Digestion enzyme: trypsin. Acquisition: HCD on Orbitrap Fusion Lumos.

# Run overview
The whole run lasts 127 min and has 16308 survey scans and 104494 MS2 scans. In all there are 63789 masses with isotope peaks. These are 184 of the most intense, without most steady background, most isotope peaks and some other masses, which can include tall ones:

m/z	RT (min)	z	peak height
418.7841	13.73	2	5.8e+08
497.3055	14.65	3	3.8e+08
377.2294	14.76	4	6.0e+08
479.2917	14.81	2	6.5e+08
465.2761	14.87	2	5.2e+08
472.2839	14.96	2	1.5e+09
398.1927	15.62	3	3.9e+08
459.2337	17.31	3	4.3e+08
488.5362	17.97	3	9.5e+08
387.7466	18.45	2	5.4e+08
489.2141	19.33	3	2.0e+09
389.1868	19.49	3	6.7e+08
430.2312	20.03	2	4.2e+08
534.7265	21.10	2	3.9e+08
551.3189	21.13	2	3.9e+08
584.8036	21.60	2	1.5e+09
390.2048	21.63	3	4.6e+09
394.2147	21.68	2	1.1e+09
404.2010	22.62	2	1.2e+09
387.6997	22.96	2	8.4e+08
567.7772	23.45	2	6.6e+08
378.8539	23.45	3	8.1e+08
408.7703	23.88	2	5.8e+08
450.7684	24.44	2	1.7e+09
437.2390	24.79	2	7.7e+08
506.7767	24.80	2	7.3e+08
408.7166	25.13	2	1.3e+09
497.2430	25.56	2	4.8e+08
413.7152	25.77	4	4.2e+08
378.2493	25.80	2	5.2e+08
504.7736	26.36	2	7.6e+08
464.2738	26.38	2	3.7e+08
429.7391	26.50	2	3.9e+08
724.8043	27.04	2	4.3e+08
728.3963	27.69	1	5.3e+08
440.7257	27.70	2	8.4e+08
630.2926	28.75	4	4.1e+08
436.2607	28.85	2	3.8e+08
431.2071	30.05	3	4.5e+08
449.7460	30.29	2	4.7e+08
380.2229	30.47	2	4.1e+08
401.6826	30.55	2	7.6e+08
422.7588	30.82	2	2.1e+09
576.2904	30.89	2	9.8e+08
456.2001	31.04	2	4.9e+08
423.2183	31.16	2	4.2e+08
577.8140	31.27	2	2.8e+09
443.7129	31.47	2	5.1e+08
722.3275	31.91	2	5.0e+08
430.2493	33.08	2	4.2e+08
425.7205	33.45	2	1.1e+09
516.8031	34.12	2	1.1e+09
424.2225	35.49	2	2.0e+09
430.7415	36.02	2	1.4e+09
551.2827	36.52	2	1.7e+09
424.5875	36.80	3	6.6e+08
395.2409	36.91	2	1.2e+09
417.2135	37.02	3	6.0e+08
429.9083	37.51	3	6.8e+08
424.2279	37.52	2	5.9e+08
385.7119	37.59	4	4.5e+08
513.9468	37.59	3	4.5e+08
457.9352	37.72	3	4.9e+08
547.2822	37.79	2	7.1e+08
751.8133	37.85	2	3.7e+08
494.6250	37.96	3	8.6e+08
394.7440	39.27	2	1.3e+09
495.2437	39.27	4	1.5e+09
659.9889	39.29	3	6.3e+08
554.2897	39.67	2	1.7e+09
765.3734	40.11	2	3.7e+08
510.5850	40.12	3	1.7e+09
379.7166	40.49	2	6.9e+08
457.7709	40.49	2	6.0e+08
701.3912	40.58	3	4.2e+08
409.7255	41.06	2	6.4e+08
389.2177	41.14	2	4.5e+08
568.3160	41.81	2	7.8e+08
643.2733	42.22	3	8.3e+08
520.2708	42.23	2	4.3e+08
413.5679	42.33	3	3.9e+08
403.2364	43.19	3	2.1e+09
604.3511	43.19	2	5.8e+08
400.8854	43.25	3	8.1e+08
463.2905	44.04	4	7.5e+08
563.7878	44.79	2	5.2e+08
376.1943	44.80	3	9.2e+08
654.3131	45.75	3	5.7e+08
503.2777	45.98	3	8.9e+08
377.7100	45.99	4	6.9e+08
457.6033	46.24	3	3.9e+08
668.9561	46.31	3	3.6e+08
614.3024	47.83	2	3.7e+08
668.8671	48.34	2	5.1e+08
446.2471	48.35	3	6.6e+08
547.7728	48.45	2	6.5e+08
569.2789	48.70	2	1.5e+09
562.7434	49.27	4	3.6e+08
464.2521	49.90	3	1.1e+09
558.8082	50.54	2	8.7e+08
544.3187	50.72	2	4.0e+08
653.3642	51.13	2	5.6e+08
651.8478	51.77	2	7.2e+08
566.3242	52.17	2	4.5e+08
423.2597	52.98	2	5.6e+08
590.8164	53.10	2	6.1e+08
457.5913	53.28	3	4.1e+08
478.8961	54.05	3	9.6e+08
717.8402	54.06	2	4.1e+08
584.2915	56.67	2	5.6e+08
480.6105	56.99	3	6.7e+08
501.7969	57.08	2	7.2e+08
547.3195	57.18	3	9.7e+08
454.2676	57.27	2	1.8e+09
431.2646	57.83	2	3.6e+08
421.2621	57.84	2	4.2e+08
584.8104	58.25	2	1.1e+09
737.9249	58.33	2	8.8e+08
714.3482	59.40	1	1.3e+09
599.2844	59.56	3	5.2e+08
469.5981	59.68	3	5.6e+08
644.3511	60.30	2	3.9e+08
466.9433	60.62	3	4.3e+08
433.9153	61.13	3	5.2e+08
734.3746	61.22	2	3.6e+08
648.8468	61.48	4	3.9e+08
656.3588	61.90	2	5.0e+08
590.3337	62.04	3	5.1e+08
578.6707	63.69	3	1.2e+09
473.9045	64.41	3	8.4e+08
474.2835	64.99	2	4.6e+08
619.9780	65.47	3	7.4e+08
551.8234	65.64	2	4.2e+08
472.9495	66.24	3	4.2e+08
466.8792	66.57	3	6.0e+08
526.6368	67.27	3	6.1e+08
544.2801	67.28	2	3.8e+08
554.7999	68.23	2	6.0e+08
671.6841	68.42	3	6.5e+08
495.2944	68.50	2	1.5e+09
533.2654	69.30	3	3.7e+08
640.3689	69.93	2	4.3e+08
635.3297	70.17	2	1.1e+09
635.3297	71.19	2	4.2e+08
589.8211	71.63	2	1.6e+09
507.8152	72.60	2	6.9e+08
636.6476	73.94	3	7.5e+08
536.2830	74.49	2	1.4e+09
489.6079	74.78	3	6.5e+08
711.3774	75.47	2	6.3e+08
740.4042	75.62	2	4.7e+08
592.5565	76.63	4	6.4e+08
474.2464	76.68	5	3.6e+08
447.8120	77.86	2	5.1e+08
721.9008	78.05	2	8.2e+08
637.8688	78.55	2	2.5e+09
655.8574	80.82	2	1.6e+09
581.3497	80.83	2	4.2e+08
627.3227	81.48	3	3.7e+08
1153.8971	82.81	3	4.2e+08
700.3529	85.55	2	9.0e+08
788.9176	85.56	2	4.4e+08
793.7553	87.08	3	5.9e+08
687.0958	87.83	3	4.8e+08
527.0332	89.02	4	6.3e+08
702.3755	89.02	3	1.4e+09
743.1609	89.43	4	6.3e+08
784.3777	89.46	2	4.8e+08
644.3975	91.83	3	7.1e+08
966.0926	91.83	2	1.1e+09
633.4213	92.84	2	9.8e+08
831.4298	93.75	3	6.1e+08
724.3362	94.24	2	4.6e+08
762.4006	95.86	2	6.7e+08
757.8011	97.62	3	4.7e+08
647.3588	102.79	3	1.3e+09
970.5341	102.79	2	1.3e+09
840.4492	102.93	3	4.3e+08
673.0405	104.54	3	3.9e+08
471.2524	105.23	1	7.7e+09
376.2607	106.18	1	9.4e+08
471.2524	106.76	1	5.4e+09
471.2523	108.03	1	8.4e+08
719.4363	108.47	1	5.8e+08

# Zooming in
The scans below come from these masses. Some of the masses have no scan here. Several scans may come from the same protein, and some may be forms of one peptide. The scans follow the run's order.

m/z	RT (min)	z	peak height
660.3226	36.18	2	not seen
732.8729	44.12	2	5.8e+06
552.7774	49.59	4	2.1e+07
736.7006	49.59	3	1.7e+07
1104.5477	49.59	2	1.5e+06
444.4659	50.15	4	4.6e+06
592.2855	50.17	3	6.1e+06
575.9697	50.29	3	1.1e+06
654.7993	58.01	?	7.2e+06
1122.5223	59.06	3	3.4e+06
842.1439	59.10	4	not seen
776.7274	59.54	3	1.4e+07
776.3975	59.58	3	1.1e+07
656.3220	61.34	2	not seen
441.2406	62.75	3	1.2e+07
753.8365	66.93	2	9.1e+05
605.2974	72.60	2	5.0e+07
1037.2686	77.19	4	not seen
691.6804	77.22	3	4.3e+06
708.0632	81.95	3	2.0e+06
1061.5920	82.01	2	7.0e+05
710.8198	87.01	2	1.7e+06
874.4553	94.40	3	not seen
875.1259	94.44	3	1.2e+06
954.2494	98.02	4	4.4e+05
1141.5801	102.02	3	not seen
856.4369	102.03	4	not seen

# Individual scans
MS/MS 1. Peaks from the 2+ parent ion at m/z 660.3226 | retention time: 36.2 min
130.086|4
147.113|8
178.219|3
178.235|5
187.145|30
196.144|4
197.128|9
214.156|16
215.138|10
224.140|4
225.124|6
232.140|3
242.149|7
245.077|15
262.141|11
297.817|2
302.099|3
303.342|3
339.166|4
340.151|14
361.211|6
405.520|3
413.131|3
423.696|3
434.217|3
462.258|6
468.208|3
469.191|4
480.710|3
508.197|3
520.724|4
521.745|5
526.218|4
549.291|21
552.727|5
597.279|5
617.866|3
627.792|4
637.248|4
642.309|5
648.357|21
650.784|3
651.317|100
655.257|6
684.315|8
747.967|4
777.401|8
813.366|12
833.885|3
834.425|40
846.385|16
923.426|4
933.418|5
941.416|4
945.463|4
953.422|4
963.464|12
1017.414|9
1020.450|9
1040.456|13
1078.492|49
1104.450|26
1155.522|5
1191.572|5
Interpretation: QLDEGEVSTVDK [almost certain]
Assignments: 147.113 y1; 262.141 y2; 361.211 y3; 462.258 y4; 549.291 y5; 648.357 y6; 777.401 y7; 834.425 y8; 963.464 y9; 1078.492 y10; 1191.572 y11; 242.149 b2; 130.086 y1-NH3; 945.463 y9-H2O; 224.140 b2-H2O; 225.124 b2-NH3; 339.166 b3-H2O; 340.151 b3-NH3; 468.208 b4-H2O; 469.191 b4-NH3; 526.218 b5-NH3; 655.257 b6-NH3; 941.416 b9-H2O; 1155.522 b11-H2O; 214.156 a2; 651.317 precursor-H2O++; 245.077 int(DE); 302.099 int(DEG)

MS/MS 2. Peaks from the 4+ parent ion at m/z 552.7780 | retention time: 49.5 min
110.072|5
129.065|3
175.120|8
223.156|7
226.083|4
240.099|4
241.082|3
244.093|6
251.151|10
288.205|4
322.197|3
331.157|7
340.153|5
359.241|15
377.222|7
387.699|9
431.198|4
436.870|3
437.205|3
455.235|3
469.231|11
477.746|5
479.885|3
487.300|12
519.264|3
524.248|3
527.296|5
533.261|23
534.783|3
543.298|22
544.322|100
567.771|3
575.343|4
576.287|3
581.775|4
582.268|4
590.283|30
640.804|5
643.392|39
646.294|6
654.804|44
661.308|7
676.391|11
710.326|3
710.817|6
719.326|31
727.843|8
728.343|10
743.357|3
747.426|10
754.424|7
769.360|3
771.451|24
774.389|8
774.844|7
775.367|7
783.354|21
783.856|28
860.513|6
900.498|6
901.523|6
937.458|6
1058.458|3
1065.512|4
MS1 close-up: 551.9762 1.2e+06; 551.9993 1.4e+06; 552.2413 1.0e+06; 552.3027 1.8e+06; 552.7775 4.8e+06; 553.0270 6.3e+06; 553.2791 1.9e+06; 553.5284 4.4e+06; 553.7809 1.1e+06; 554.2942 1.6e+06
Interpretation: HIDSAHLYQNEEQVGQAIR [almost certain]
Assignments: 175.120 y1; 288.205 y2; 359.241 y3; 487.300 y4; 544.322 y5; 643.392 y6; 322.197 y6++; 771.451 y7; 900.498 y8; 251.151 b2; 524.248 b5; 661.308 b6; 331.157 b6++; 774.389 b7; 387.699 b7++; 937.458 b8; 469.231 b8++; 1065.512 b9; 533.261 b9++; 590.283 b10++; 654.804 b11++; 436.870 b11+++; 719.326 b12++; 479.885 b12+++; 783.354 b13++; 527.296 y5-NH3; 754.424 y7-NH3; 581.775 b10-NH3++; 646.294 b11-NH3++; 710.326 b12-H2O++; 710.817 b12-NH3++; 774.844 b13-NH3++; 223.156 a2; 110.072 imm. H; 437.205 b11+++ 13C; 783.856 b13++ 13C
Looks chimeric with: QDLATLDVTK, charge 2, m/z 552.30; its peaks: 244.093 b2; 575.343 y5; 676.391 y6; 747.426 y7; 860.513 y8

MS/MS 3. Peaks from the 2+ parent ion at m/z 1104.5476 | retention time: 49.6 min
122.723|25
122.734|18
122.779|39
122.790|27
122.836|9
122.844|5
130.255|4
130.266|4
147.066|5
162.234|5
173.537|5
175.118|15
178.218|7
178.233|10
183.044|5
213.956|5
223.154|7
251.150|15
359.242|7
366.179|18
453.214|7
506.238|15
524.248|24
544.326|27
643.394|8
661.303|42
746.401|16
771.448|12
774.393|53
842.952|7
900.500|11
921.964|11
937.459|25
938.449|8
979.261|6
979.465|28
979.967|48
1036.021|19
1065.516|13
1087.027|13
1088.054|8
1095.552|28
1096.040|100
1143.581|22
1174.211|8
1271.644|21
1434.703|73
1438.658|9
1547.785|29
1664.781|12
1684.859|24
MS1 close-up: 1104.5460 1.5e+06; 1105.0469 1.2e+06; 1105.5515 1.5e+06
Same neutral mass as scan 2, at another charge and at about the same time. Recurring here: scan 2's b8, b9, y1, y3, y5, y6, y7 and y8.
Interpretation: HIDSAHLYQNEEQVGQAIR [almost certain]
Assignments: 175.118 y1; 359.242 y3; 544.326 y5; 643.394 y6; 771.448 y7; 900.500 y8; 1143.581 y10; 1271.644 y11; 1434.703 y12; 1547.785 y13; 1684.859 y14; 921.964 y16++; 979.465 y17++; 1036.021 y18++; 251.150 b2; 366.179 b3; 453.214 b4; 524.248 b5; 661.303 b6; 774.393 b7; 937.459 b8; 1065.516 b9; 1664.781 b14; 506.238 b5-H2O; 223.154 a2; 746.401 a7; 1095.552 precursor-H2O++; 1096.040 precursor-NH3++; 979.967 y17++ 13C

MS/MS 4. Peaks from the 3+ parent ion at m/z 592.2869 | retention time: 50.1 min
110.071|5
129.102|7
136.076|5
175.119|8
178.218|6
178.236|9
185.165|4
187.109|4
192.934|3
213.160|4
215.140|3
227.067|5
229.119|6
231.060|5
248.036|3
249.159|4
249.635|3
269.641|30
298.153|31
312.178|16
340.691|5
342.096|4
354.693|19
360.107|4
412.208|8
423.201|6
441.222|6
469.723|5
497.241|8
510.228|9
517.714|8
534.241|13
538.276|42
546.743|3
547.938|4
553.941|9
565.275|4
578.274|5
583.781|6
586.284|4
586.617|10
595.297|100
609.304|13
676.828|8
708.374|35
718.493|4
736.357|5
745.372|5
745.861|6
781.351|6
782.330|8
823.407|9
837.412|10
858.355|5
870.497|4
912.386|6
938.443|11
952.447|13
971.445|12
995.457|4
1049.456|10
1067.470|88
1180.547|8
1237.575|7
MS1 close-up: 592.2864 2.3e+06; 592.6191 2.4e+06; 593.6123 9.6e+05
Interpretation: DGLHSVVEDDLGPEHR [almost certain]
Assignments: 175.119 y1; 312.178 y2; 441.222 y3; 538.276 y4; 269.641 y4++; 595.297 y5; 298.153 y5++; 823.407 y7; 412.208 y7++; 938.443 y8; 469.723 y8++; 583.781 y10++; 676.828 y12++; 497.241 y13+++; 553.941 y15+++; 423.201 b4; 510.228 b5; 609.304 b6; 708.374 b7; 354.693 b7++; 837.412 b8; 952.447 b9; 1067.470 b10; 534.241 b10++; 1180.547 b11; 1237.575 b12; 578.274 y5-NH3; 736.357 y13-H2O++; 1049.456 b10-H2O; 586.284 precursor-H2O+++; 586.617 precursor-NH3+++; 187.109 int(SV); 229.119 int(VE); 231.060 int(DD); 342.096 int(EDD-H2O); 360.107 int(EDD); 110.071 imm. H

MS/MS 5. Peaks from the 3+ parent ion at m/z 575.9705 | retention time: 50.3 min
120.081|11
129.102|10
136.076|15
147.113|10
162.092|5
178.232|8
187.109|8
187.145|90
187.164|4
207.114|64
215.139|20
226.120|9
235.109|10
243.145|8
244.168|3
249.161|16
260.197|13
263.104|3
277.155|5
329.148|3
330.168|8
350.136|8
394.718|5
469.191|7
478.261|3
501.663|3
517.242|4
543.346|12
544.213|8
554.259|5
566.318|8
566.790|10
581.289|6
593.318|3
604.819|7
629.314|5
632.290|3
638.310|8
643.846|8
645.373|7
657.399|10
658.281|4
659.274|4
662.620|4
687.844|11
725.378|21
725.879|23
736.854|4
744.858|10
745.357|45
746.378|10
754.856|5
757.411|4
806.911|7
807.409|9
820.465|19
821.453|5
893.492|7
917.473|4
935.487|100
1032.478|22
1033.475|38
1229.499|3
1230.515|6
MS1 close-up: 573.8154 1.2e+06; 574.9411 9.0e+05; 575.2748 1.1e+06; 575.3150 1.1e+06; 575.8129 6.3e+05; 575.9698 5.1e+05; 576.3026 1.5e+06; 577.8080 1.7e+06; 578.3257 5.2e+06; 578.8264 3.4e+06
Interpretation: LYYTSEVIKC(cam)PQPK [highly likely]
Assignments: 147.113 y1; 244.168 y2; 629.314 y5; 757.411 y6; 593.318 y10++; 643.846 y11++; 725.378 y12++; 806.911 y13++; 277.155 b2; 129.102 y1-H2O; 249.161 a2; 136.076 imm. Y; 725.879 y12++ 13C; 807.409 y13++ 13C

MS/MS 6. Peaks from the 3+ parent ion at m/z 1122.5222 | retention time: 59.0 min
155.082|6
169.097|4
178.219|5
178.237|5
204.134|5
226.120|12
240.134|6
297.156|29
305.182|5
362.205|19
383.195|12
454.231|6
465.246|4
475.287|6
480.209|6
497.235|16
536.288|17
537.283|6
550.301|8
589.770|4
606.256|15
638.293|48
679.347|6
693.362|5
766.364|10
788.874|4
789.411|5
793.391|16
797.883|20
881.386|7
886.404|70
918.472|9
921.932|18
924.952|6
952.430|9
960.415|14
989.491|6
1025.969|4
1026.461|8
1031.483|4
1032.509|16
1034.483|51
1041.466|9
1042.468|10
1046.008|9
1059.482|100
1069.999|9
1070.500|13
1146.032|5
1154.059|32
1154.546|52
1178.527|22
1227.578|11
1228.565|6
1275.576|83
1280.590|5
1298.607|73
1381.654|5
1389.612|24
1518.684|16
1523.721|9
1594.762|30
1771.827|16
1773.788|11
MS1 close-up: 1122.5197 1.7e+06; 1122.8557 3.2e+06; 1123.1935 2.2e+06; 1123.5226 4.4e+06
Interpretation: KC(cam)SETPEQVPAAPQAPGVENPPEADC(cam)MIGTGK [almost certain]
Assignments: 204.134 y2; 305.182 y3; 362.205 y4; 475.287 y5; 766.364 y7; 881.386 y8; 952.430 y9; 1178.527 y11; 589.770 y11++; 1275.576 y12; 638.293 y12++; 1389.612 y13; 1518.684 y14; 1771.827 y17; 886.404 y17++; 921.932 y18++; 1034.483 y20++; 1069.999 y21++; 1154.059 y23++; 606.256 b5; 960.415 b8; 1059.482 b9; 1227.578 b11; 1298.607 b12; 1523.721 b14; 1594.762 b15; 797.883 b15++; 1046.008 b20++; 1025.969 y20-NH3++; 1041.466 b9-H2O; 1042.468 b9-NH3; 1280.590 b12-H2O; 788.874 b15-H2O++; 1031.483 a9; 155.082 int(PG); 169.097 int(PA); 226.120 int(PQ); 240.134 int(PAA); 297.156 int(APQ); 383.195 int(PGVE); 454.231 int(PEQV); 465.246 int(PAAPQ); 497.235 int(PGVEN); 536.288 int(PAAPQA); 550.301 int(PQAPGV); 1070.500 y21++ 13C

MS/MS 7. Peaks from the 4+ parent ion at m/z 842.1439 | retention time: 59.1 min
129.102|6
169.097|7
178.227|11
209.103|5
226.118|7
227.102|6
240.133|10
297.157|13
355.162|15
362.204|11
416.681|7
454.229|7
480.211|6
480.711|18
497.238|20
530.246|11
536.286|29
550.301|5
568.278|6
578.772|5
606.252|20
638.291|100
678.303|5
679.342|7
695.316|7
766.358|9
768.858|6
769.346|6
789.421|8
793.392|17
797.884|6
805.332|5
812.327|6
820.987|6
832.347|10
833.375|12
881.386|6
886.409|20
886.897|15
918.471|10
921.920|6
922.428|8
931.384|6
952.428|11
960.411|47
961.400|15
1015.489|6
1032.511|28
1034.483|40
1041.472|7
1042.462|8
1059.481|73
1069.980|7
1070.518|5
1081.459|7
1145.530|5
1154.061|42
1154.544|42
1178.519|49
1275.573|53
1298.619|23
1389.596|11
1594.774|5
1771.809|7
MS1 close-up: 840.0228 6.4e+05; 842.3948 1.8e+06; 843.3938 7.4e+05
The same neutral mass as scan 6, at another charge and at about the same time. The peaks in common include scan 6's y12++, y13, y17, y17++, y18++, y20++, y21++ and y23++.
Interpretation: KC(cam)SETPEQVPAAPQAPGVENPPEADC(cam)MIGTGK [almost certain]
Assignments: 362.204 y4; 766.358 y7; 881.386 y8; 952.428 y9; 1081.459 y10; 1178.519 y11; 1275.573 y12; 638.291 y12++; 1389.596 y13; 695.316 y13++; 1771.809 y17; 886.409 y17++; 921.920 y18++; 1034.483 y20++; 1069.980 y21++; 1154.061 y23++; 606.252 b5; 832.347 b7; 416.681 b7++; 960.411 b8; 480.711 b8++; 1059.481 b9; 530.246 b9++; 578.772 b10++; 1298.619 b12; 1594.774 b15; 797.884 b15++; 129.102 y1-H2O; 1145.530 y23-NH3++; 1041.472 b9-H2O; 1042.462 b9-NH3; 169.097 int(PA); 226.118 int(PQ); 227.102 int(PE); 240.133 int(PAA); 297.157 int(APQ); 355.162 int(PEQ); 454.229 int(PEQV); 497.238 int(PGVEN); 536.286 int(PAAPQA); 550.301 int(PQAPGV); 922.428 y18++ 13C

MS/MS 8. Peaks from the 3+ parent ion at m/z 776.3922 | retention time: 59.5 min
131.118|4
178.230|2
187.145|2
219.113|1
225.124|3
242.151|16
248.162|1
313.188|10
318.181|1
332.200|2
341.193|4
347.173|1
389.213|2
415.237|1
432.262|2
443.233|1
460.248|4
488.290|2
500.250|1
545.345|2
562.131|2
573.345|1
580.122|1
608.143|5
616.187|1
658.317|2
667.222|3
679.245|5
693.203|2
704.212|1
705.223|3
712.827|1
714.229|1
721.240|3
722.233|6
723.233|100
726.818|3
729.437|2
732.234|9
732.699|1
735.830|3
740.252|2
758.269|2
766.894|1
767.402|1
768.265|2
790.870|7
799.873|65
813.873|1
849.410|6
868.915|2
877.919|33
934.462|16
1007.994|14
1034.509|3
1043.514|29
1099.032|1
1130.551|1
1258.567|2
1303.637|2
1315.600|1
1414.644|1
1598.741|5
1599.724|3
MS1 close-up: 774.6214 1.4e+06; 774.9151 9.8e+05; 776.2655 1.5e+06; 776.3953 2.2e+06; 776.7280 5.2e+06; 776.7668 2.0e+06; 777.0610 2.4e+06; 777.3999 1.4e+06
Interpretation: LQAFLGVPGEGQGC(cam)TSRLDGHK [highly likely]
Assignments: 341.193 y3; 1130.551 y10; 658.317 y12++; 1598.741 y15; 799.873 y15++; 849.410 y16++; 877.919 y17++; 934.462 y18++; 1007.994 y19++; 1043.514 y20++; 242.151 b2; 313.188 b3; 573.345 b5; 729.437 b7; 790.870 y15-H2O++; 868.915 y17-H2O++; 1034.509 y20-H2O++; 1099.032 y21-NH3++; 225.124 b2-NH3; 443.233 b4-NH3; 545.345 a5; 219.113 int(AF); 318.181 int(FLG); 332.200 int(AFL); 347.173 int(QAF)

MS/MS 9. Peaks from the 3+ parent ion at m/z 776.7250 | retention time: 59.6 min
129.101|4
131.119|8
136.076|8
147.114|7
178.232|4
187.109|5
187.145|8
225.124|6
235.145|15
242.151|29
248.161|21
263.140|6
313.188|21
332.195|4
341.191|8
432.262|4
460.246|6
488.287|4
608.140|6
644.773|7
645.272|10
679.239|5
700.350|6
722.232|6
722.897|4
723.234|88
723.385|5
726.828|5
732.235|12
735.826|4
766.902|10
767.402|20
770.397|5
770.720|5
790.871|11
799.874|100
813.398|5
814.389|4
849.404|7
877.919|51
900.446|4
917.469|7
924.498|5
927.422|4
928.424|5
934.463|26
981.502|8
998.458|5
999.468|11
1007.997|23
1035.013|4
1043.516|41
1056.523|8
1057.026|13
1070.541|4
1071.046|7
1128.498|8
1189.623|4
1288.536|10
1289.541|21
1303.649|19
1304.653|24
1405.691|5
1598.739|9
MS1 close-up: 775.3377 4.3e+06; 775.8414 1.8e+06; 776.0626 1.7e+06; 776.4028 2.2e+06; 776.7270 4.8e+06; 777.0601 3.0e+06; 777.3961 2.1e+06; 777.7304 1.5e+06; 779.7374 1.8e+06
Interpretation: LQAFLGVPGEGQGC(cam)TSRLDGHK via the M+1 peak [highly likely]
Assignments: 147.114 y1; 341.191 y3; 1598.739 y15; 799.874 y15++; 849.404 y16++; 877.919 y17++; 934.463 y18++; 1007.997 y19++; 1043.516 y20++; 242.151 b2; 313.188 b3; 129.101 y1-H2O; 790.871 y15-H2O++; 225.124 b2-NH3; 770.397 precursor-H2O+++; 770.720 precursor-NH3+++; 332.195 int(AFL)

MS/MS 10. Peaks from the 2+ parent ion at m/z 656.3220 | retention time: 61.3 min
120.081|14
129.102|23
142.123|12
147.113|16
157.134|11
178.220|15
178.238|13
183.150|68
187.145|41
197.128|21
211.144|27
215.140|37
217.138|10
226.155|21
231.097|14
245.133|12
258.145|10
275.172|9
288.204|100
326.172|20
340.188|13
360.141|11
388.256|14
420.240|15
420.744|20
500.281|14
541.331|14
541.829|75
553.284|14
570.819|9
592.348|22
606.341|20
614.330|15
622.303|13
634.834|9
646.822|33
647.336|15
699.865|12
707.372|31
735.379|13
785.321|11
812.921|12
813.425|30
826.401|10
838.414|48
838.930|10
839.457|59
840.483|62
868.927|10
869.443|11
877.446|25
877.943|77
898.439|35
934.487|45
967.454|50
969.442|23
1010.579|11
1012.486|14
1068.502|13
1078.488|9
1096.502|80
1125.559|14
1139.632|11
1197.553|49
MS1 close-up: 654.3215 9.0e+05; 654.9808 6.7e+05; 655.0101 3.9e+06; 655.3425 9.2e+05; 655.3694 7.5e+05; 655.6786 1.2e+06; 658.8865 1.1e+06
Interpretation: ITEEMDGFLQK via the M+1 peak [highly likely]
Assignments: 147.113 y1; 275.172 y2; 388.256 y3; 592.348 y5; 707.372 y6; 838.414 y7; 967.454 y8; 1096.502 y9; 1197.553 y10; 215.140 b2; 129.102 y1-H2O; 258.145 y2-NH3; 1078.488 y9-H2O; 197.128 b2-H2O; 326.172 b3-H2O; 187.145 a2; 646.822 precursor-H2O++; 360.141 int(TEE); 120.081 imm. F

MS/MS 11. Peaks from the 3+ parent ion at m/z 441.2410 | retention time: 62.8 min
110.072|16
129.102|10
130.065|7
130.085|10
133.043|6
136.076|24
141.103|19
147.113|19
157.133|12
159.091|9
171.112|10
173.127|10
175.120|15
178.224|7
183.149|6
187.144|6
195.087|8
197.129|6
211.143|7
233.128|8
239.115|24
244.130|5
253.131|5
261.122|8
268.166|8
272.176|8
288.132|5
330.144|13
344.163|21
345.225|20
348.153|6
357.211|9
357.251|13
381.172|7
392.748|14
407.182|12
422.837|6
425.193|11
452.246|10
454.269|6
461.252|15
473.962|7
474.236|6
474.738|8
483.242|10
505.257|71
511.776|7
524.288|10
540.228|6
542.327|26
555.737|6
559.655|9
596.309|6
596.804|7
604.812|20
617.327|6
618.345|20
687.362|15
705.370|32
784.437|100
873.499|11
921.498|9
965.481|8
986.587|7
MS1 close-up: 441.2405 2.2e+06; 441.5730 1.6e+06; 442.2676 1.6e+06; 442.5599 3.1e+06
Interpretation: ITAAPYSLC(cam)GLR [highly likely]
Assignments: 175.120 y1; 345.225 y3; 505.257 y4; 253.131 y4++; 618.345 y5; 705.370 y6; 965.481 y8; 483.242 y8++; 604.812 y11++; 357.211 b4; 454.269 b5; 617.327 b6; 687.362 y6-H2O; 474.236 y8-H2O++; 474.738 y8-NH3++; 197.129 b2-H2O; 268.166 b3-H2O; 187.144 a2; 244.130 int(TAA); 330.144 int(PYS-H2O); 348.153 int(PYS); 133.043 imm. C(cam); 136.076 imm. Y

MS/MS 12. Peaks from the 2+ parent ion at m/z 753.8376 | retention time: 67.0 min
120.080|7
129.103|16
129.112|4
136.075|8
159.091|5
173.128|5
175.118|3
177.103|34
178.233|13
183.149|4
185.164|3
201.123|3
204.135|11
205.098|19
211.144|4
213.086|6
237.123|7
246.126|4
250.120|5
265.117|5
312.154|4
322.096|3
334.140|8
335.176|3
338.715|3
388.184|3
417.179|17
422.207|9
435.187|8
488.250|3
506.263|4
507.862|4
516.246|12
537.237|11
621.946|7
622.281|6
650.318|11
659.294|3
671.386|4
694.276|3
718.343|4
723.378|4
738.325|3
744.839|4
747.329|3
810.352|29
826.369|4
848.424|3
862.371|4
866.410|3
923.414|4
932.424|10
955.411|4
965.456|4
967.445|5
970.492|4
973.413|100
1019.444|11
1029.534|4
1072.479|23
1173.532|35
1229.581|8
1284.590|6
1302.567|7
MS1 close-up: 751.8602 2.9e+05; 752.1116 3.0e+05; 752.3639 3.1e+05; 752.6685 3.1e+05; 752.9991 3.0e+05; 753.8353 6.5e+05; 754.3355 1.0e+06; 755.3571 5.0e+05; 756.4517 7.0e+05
Interpretation: GFETVYC(cam)IDSMGK [almost certain]
Assignments: 204.135 y2; 335.176 y3; 422.207 y4; 537.237 y5; 650.318 y6; 810.352 y7; 973.413 y8; 1072.479 y9; 1173.532 y10; 1302.567 y11; 205.098 b2; 334.140 b3; 435.187 b4; 129.103 y1-H2O; 955.411 y8-H2O; 417.179 b4-H2O; 516.246 b5-H2O; 177.103 a2; 744.839 precursor-H2O++; 173.128 int(TV-CO); 201.123 int(TV); 120.080 imm. F; 136.075 imm. Y

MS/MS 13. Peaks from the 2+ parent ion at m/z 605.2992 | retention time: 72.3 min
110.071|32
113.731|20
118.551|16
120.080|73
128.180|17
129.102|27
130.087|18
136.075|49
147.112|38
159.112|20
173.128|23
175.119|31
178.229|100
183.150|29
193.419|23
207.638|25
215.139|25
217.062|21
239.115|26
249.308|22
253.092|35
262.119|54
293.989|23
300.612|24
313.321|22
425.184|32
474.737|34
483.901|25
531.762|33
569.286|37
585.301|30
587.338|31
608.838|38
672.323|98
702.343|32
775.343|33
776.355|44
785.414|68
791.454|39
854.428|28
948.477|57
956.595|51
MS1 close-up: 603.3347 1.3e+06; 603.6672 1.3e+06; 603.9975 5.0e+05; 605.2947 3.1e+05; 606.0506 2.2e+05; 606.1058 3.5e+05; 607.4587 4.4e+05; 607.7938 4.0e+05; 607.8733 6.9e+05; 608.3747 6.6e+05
Interpretation: FNYLSHC(cam)IR [almost certain]
Assignments: 175.119 y1; 585.301 y4; 672.323 y5; 785.414 y6; 948.477 y7; 474.737 y7++; 531.762 y8++; 262.119 b2; 425.184 b3; 110.071 imm. H; 120.080 imm. F; 136.075 imm. Y

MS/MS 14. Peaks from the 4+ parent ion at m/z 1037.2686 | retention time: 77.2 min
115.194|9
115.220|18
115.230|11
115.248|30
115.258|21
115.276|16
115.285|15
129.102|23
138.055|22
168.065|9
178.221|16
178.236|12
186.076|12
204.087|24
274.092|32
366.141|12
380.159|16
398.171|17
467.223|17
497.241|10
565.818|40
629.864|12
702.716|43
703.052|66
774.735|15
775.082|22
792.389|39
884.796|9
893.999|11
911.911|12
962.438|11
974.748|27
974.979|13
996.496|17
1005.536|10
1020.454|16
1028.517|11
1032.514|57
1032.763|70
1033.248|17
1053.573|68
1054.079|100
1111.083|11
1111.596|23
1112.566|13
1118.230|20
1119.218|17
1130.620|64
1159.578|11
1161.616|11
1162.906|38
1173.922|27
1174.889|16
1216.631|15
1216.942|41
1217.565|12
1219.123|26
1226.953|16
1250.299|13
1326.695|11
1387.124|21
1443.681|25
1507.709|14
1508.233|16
Interpretation: YSFVQGEYRDTFTIDTDPSHNEGIIKPIKPLDYER via the M+2 peak [highly likely]
Assignments: 467.223 y3; 792.389 y6; 1130.620 y9; 565.818 y9++; 629.864 y10++; 1053.573 y18++; 702.716 y18+++; 1111.083 y19++; 1161.616 y20++; 774.735 y20+++; 1219.123 y21++; 1173.922 y30+++; 398.171 b3; 497.241 b4; 911.911 b15++; 962.438 b16++; 1387.124 b24++; 1443.681 b25++; 1507.709 b26++; 1118.230 b29+++; 380.159 b3-H2O; 1032.514 precursor-NH3++++; 703.052 y18+++ 13C; 1032.763 precursor-NH3++++ 13C; 1054.079 y18++ 13C

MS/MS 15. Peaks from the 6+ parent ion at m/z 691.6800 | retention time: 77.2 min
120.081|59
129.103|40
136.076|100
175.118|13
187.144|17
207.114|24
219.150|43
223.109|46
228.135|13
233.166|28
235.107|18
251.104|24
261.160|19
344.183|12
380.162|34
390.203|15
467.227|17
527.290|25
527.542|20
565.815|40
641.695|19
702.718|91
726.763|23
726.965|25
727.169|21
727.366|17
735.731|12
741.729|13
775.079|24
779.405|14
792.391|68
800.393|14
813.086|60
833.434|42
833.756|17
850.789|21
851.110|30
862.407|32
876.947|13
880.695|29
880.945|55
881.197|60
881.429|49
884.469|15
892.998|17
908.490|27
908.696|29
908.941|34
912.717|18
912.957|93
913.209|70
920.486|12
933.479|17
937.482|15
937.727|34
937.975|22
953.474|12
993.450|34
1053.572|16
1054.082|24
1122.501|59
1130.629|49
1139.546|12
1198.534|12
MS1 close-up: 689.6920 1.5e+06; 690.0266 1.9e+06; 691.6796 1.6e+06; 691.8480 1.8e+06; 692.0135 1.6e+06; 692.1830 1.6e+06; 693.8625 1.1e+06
Interpretation: YSFVQGEYRDTFTIDTDPSHNEGIIKPIKPLDYER via the M+1 peak [highly likely]
Assignments: 175.118 y1; 467.227 y3; 792.391 y6; 920.486 y7; 1130.629 y9; 565.815 y9++; 892.998 y15++; 1053.572 y18++; 702.718 y18+++; 813.086 y21+++; 850.789 y22+++; 884.469 y23+++; 933.479 y24+++; 251.104 b2; 380.162 b3-H2O; 223.109 a2; 120.081 imm. F; 136.076 imm. Y; 1054.082 y18++ 13C

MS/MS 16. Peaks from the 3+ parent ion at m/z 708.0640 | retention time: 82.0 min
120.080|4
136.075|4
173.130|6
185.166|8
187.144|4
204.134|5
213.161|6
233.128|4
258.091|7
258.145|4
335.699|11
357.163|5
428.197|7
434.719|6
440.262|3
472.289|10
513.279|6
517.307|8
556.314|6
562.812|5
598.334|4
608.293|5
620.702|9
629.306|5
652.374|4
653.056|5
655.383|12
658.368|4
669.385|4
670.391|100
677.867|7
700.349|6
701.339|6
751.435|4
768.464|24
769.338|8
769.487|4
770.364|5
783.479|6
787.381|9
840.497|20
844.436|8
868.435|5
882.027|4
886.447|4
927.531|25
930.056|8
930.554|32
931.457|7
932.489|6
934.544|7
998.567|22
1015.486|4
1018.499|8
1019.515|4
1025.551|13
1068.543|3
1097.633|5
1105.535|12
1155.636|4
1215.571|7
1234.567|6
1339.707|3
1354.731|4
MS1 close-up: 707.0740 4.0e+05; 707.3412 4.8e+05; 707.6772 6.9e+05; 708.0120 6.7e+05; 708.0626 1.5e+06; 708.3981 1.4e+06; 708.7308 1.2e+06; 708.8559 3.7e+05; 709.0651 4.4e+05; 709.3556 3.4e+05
Interpretation: VIGQSAVLPC(cam)VASGLPTPSIR [almost certain]
Assignments: 472.289 y4; 670.391 y6; 335.699 y6++; 783.479 y7; 840.497 y8; 927.531 y9; 998.567 y10; 1097.633 y11; 1354.731 y13; 677.867 y13++; 213.161 b2; 556.314 b6; 655.383 b7; 768.464 b8; 1025.551 b10; 1339.707 b14; 652.374 y6-H2O; 751.435 b8-NH3; 185.166 a2; 258.091 int(PC(cam)); 258.145 int(SAV); 357.163 int(PC(cam)V); 428.197 int(PC(cam)VA)
Looks chimeric with: HTFSGVASVESSSGEAFHVGK, charge 3, m/z 707.34; its peaks: 204.134 y2; 440.262 y4; 629.306 b6; 658.368 y6; 700.349 b7; 787.381 b8; 844.436 y8; 886.447 b9; 1015.486 b10; 1018.499 y10; 1105.535 y11; 1234.567 y12

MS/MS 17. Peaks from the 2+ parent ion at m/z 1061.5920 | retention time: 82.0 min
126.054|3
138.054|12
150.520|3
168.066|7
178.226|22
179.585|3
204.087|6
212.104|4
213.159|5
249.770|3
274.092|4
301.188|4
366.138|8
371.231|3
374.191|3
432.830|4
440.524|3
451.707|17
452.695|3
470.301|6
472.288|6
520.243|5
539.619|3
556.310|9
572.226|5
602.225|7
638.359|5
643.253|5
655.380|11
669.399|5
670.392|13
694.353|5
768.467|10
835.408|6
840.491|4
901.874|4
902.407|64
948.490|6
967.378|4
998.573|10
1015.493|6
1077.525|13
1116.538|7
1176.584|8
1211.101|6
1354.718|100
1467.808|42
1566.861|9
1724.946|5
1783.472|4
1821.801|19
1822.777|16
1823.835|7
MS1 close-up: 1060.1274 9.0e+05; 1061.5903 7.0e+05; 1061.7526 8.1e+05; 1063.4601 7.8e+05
The same neutral mass as scan 16, at another charge and at about the same time. Recurring here: that scan's b6, b7, b8, y4, y6, y8, y10 and y13.
Interpretation: VIGQSAVLPC(cam)VASGLPTPSIR [highly likely]
Assignments: 472.288 y4; 670.392 y6; 840.491 y8; 998.573 y10; 1354.718 y13; 1467.808 y14; 1566.861 y15; 1724.946 y17; 213.159 b2; 556.310 b6; 655.380 b7; 768.467 b8; 638.359 b7-NH3; 371.231 int(SAVL)

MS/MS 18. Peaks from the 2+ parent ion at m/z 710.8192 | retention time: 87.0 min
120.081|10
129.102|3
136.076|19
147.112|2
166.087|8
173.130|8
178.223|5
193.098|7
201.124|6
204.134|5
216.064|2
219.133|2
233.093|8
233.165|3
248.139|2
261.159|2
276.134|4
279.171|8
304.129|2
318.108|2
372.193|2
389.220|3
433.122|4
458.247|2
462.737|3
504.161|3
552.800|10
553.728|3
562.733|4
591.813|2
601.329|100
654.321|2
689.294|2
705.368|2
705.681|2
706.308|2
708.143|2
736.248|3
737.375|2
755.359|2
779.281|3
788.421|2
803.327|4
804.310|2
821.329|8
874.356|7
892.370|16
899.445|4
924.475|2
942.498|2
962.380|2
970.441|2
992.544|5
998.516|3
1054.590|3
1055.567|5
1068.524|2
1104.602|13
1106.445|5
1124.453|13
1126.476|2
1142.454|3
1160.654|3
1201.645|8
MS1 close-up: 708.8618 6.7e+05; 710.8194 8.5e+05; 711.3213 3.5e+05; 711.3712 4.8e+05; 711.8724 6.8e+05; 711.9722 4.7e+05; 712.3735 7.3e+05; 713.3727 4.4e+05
Interpretation: QFISDDDAYSIF [almost certain]
Assignments: 166.087 y1; 279.171 y2; 276.134 b2; 389.220 b3; 706.308 b6; 821.329 b7; 892.370 b8; 1142.454 b10; 261.159 y2-H2O; 372.193 b3-NH3; 803.327 b7-H2O; 804.310 b7-NH3; 874.356 b8-H2O; 1124.453 b10-H2O; 248.139 a2; 433.122 int(SDDD); 120.081 imm. F; 136.076 imm. Y

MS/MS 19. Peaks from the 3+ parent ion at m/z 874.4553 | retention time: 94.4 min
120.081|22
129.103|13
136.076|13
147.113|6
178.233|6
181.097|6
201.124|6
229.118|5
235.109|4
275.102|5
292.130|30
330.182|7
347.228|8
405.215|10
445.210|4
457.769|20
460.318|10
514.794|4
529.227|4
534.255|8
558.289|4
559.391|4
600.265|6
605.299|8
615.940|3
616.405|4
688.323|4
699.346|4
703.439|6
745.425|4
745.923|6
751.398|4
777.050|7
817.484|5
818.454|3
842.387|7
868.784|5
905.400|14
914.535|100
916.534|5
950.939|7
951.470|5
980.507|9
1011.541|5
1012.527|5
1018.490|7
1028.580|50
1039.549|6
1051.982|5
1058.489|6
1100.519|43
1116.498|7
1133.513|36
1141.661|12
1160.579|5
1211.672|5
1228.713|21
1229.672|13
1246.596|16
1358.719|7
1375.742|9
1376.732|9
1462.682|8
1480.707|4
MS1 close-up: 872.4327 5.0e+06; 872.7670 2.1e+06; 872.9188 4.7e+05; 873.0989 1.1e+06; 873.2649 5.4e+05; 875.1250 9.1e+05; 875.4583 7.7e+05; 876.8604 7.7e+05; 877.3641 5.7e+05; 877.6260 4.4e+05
Interpretation: YQIEAGNELDLFSLNPNSGVLSLK [almost certain]
Assignments: 147.113 y1; 347.228 y3; 460.318 y4; 559.391 y5; 616.405 y6; 703.439 y7; 817.484 y8; 914.535 y9; 457.769 y9++; 1028.580 y10; 514.794 y10++; 1141.661 y11; 1228.713 y12; 1375.742 y13; 980.507 y18++; 292.130 b2; 405.215 b3; 534.255 b4; 605.299 b5; 905.400 b8; 1018.490 b9; 1133.513 b10; 1246.596 b11; 1480.707 b13; 129.103 y1-H2O; 1011.541 y10-NH3; 1211.672 y12-NH3; 1358.719 y13-NH3; 275.102 b2-NH3; 1116.498 b10-NH3; 1462.682 b13-H2O; 868.784 precursor-NH3+++; 201.124 int(SL); 229.118 int(LD); 235.109 int(FS); 120.081 imm. F; 136.076 imm. Y

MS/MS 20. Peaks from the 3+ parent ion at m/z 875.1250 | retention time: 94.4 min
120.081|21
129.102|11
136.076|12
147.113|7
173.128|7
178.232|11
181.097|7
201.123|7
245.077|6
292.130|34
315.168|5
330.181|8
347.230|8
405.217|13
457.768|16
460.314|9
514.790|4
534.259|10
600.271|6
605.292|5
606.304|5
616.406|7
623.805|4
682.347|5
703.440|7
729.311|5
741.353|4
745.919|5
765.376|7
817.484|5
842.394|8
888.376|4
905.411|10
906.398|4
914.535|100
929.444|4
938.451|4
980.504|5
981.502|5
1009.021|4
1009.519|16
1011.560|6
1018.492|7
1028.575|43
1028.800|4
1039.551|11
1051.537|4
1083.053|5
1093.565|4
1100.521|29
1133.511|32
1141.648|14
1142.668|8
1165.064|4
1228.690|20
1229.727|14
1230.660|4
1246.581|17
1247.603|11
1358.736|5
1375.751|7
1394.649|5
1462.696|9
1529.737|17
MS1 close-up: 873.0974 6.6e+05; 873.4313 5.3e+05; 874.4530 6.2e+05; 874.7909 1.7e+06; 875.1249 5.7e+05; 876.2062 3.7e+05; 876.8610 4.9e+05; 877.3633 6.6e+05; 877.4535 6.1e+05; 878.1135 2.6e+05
Interpretation: YQIEAGNELDLFSLNPNSGVLSLK via the M+2 peak [almost certain]
Assignments: 147.113 y1; 347.230 y3; 460.314 y4; 616.406 y6; 703.440 y7; 817.484 y8; 914.535 y9; 457.768 y9++; 1028.575 y10; 514.790 y10++; 1141.648 y11; 1228.690 y12; 1375.751 y13; 980.504 y18++; 1009.021 y19++; 292.130 b2; 405.217 b3; 534.259 b4; 605.292 b5; 905.411 b8; 1018.492 b9; 1133.511 b10; 1246.581 b11; 129.102 y1-H2O; 1011.560 y10-NH3; 1358.736 y13-NH3; 888.376 b8-NH3; 1462.696 b13-H2O; 173.128 int(SL-CO); 201.123 int(SL); 315.168 int(SLN); 120.081 imm. F; 136.076 imm. Y; 1009.519 y19++ 13C

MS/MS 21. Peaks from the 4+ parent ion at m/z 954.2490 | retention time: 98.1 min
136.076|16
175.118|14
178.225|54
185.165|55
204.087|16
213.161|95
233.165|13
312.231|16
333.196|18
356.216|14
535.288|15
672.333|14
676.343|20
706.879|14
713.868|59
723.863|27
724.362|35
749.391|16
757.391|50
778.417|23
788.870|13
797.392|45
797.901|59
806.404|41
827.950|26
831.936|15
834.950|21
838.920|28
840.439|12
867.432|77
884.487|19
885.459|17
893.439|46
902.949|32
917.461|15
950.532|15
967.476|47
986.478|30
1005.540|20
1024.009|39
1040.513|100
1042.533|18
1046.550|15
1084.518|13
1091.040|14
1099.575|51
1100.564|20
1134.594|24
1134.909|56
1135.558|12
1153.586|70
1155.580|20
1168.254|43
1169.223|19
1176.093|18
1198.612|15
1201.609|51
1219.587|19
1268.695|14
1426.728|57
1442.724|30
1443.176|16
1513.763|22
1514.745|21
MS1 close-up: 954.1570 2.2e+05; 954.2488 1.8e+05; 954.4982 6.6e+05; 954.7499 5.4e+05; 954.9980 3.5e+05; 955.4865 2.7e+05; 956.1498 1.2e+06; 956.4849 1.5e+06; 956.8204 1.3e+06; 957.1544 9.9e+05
Interpretation: VLVTGGAGYIGSHTVLELLEAGYSPMVIDNFHNAIR [highly likely]
Assignments: 175.118 y1; 986.478 y8; 1099.575 y9; 1198.612 y10; 1426.728 y12; 713.868 y12++; 1513.763 y13; 757.391 y13++; 838.920 y14++; 867.432 y15++; 902.949 y16++; 967.476 y17++; 1024.009 y18++; 1201.609 y21++; 1168.254 y33+++; 213.161 b2; 312.231 b3; 706.879 b15++; 827.950 b17++; 884.487 b18++; 1005.540 b20++; 185.165 a2; 356.216 int(LEL); 136.076 imm. Y

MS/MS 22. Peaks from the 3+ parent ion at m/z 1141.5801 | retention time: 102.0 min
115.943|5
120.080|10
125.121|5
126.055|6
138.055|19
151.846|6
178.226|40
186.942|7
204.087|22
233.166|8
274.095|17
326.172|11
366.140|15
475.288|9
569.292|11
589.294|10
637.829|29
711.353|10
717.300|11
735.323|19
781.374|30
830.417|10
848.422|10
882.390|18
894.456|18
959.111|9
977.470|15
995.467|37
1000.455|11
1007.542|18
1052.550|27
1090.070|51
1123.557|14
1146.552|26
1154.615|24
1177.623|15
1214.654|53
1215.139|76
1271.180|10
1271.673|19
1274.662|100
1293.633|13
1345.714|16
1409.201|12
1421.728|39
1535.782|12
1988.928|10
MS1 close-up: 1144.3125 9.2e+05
Interpretation: LFSEEEFLPLDPTQELIFPPELMTMAEKK [highly likely]
Assignments: 475.288 y4; 589.294 y10++; 1274.662 y11; 637.829 y11++; 1421.728 y12; 711.353 y12++; 1271.180 y22++; 1409.201 y24++; 735.323 b6; 882.390 b7; 995.467 b8; 717.300 b6-H2O; 977.470 b8-H2O; 233.166 a2; 326.172 int(PLD); 569.292 int(PTQEL); 120.080 imm. F; 1271.673 y22++ 13C

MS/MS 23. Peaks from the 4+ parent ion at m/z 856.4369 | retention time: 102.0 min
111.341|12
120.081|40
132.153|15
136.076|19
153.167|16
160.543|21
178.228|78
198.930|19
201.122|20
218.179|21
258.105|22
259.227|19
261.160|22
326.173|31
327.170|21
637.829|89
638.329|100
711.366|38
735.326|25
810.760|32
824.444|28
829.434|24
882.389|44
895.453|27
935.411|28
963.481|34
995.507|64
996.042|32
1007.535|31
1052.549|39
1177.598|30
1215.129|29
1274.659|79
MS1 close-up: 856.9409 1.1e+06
Same neutral mass as scan 22, at another charge and at about the same time. Shared peaks include scan 22's b6, b7, y11, y11++ and y12++.
Interpretation: LFSEEEFLPLDPTQELIFPPELMTMAEKK [highly likely]
Assignments: 1177.598 y10; 1274.659 y11; 637.829 y11++; 711.366 y12++; 824.444 y14++; 261.160 b2; 735.326 b6; 882.389 b7; 326.173 int(PLD); 327.170 int(PTQ); 120.081 imm. F; 638.329 y11++ 13C

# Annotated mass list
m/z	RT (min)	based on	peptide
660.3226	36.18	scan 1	QLDEGEVSTVDK
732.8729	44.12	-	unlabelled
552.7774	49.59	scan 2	HIDSAHLYQNEEQVGQAIR
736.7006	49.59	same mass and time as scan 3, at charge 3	HIDSAHLYQNEEQVGQAIR
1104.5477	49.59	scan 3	HIDSAHLYQNEEQVGQAIR
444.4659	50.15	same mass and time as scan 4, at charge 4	DGLHSVVEDDLGPEHR
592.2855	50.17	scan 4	DGLHSVVEDDLGPEHR
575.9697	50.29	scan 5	LYYTSEVIKC(cam)PQPK
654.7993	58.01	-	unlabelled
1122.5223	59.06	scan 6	KC(cam)SETPEQVPAAPQAPGVENPPEADC(cam)MIGTGK
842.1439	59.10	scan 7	KC(cam)SETPEQVPAAPQAPGVENPPEADC(cam)MIGTGK
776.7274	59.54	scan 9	LQAFLGVPGEGQGC(cam)TSRLDGHK via the M+1 peak
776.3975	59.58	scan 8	LQAFLGVPGEGQGC(cam)TSRLDGHK
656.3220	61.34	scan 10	ITEEMDGFLQK via the M+1 peak
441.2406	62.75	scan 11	ITAAPYSLC(cam)GLR
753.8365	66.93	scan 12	GFETVYC(cam)IDSMGK
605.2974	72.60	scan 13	FNYLSHC(cam)IR
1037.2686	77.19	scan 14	YSFVQGEYRDTFTIDTDPSHNEGIIKPIKPLDYER via the M+2 peak
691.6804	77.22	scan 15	YSFVQGEYRDTFTIDTDPSHNEGIIKPIKPLDYER via the M+1 peak
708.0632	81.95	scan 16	VIGQSAVLPC(cam)VASGLPTPSIR
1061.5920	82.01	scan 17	VIGQSAVLPC(cam)VASGLPTPSIR
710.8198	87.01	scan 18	QFISDDDAYSIF
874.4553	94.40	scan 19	YQIEAGNELDLFSLNPNSGVLSLK
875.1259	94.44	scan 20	YQIEAGNELDLFSLNPNSGVLSLK via the M+2 peak
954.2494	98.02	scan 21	VLVTGGAGYIGSHTVLELLEAGYSPMVIDNFHNAIR
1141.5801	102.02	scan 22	LFSEEEFLPLDPTQELIFPPELMTMAEKK
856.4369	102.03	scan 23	LFSEEEFLPLDPTQELIFPPELMTMAEKK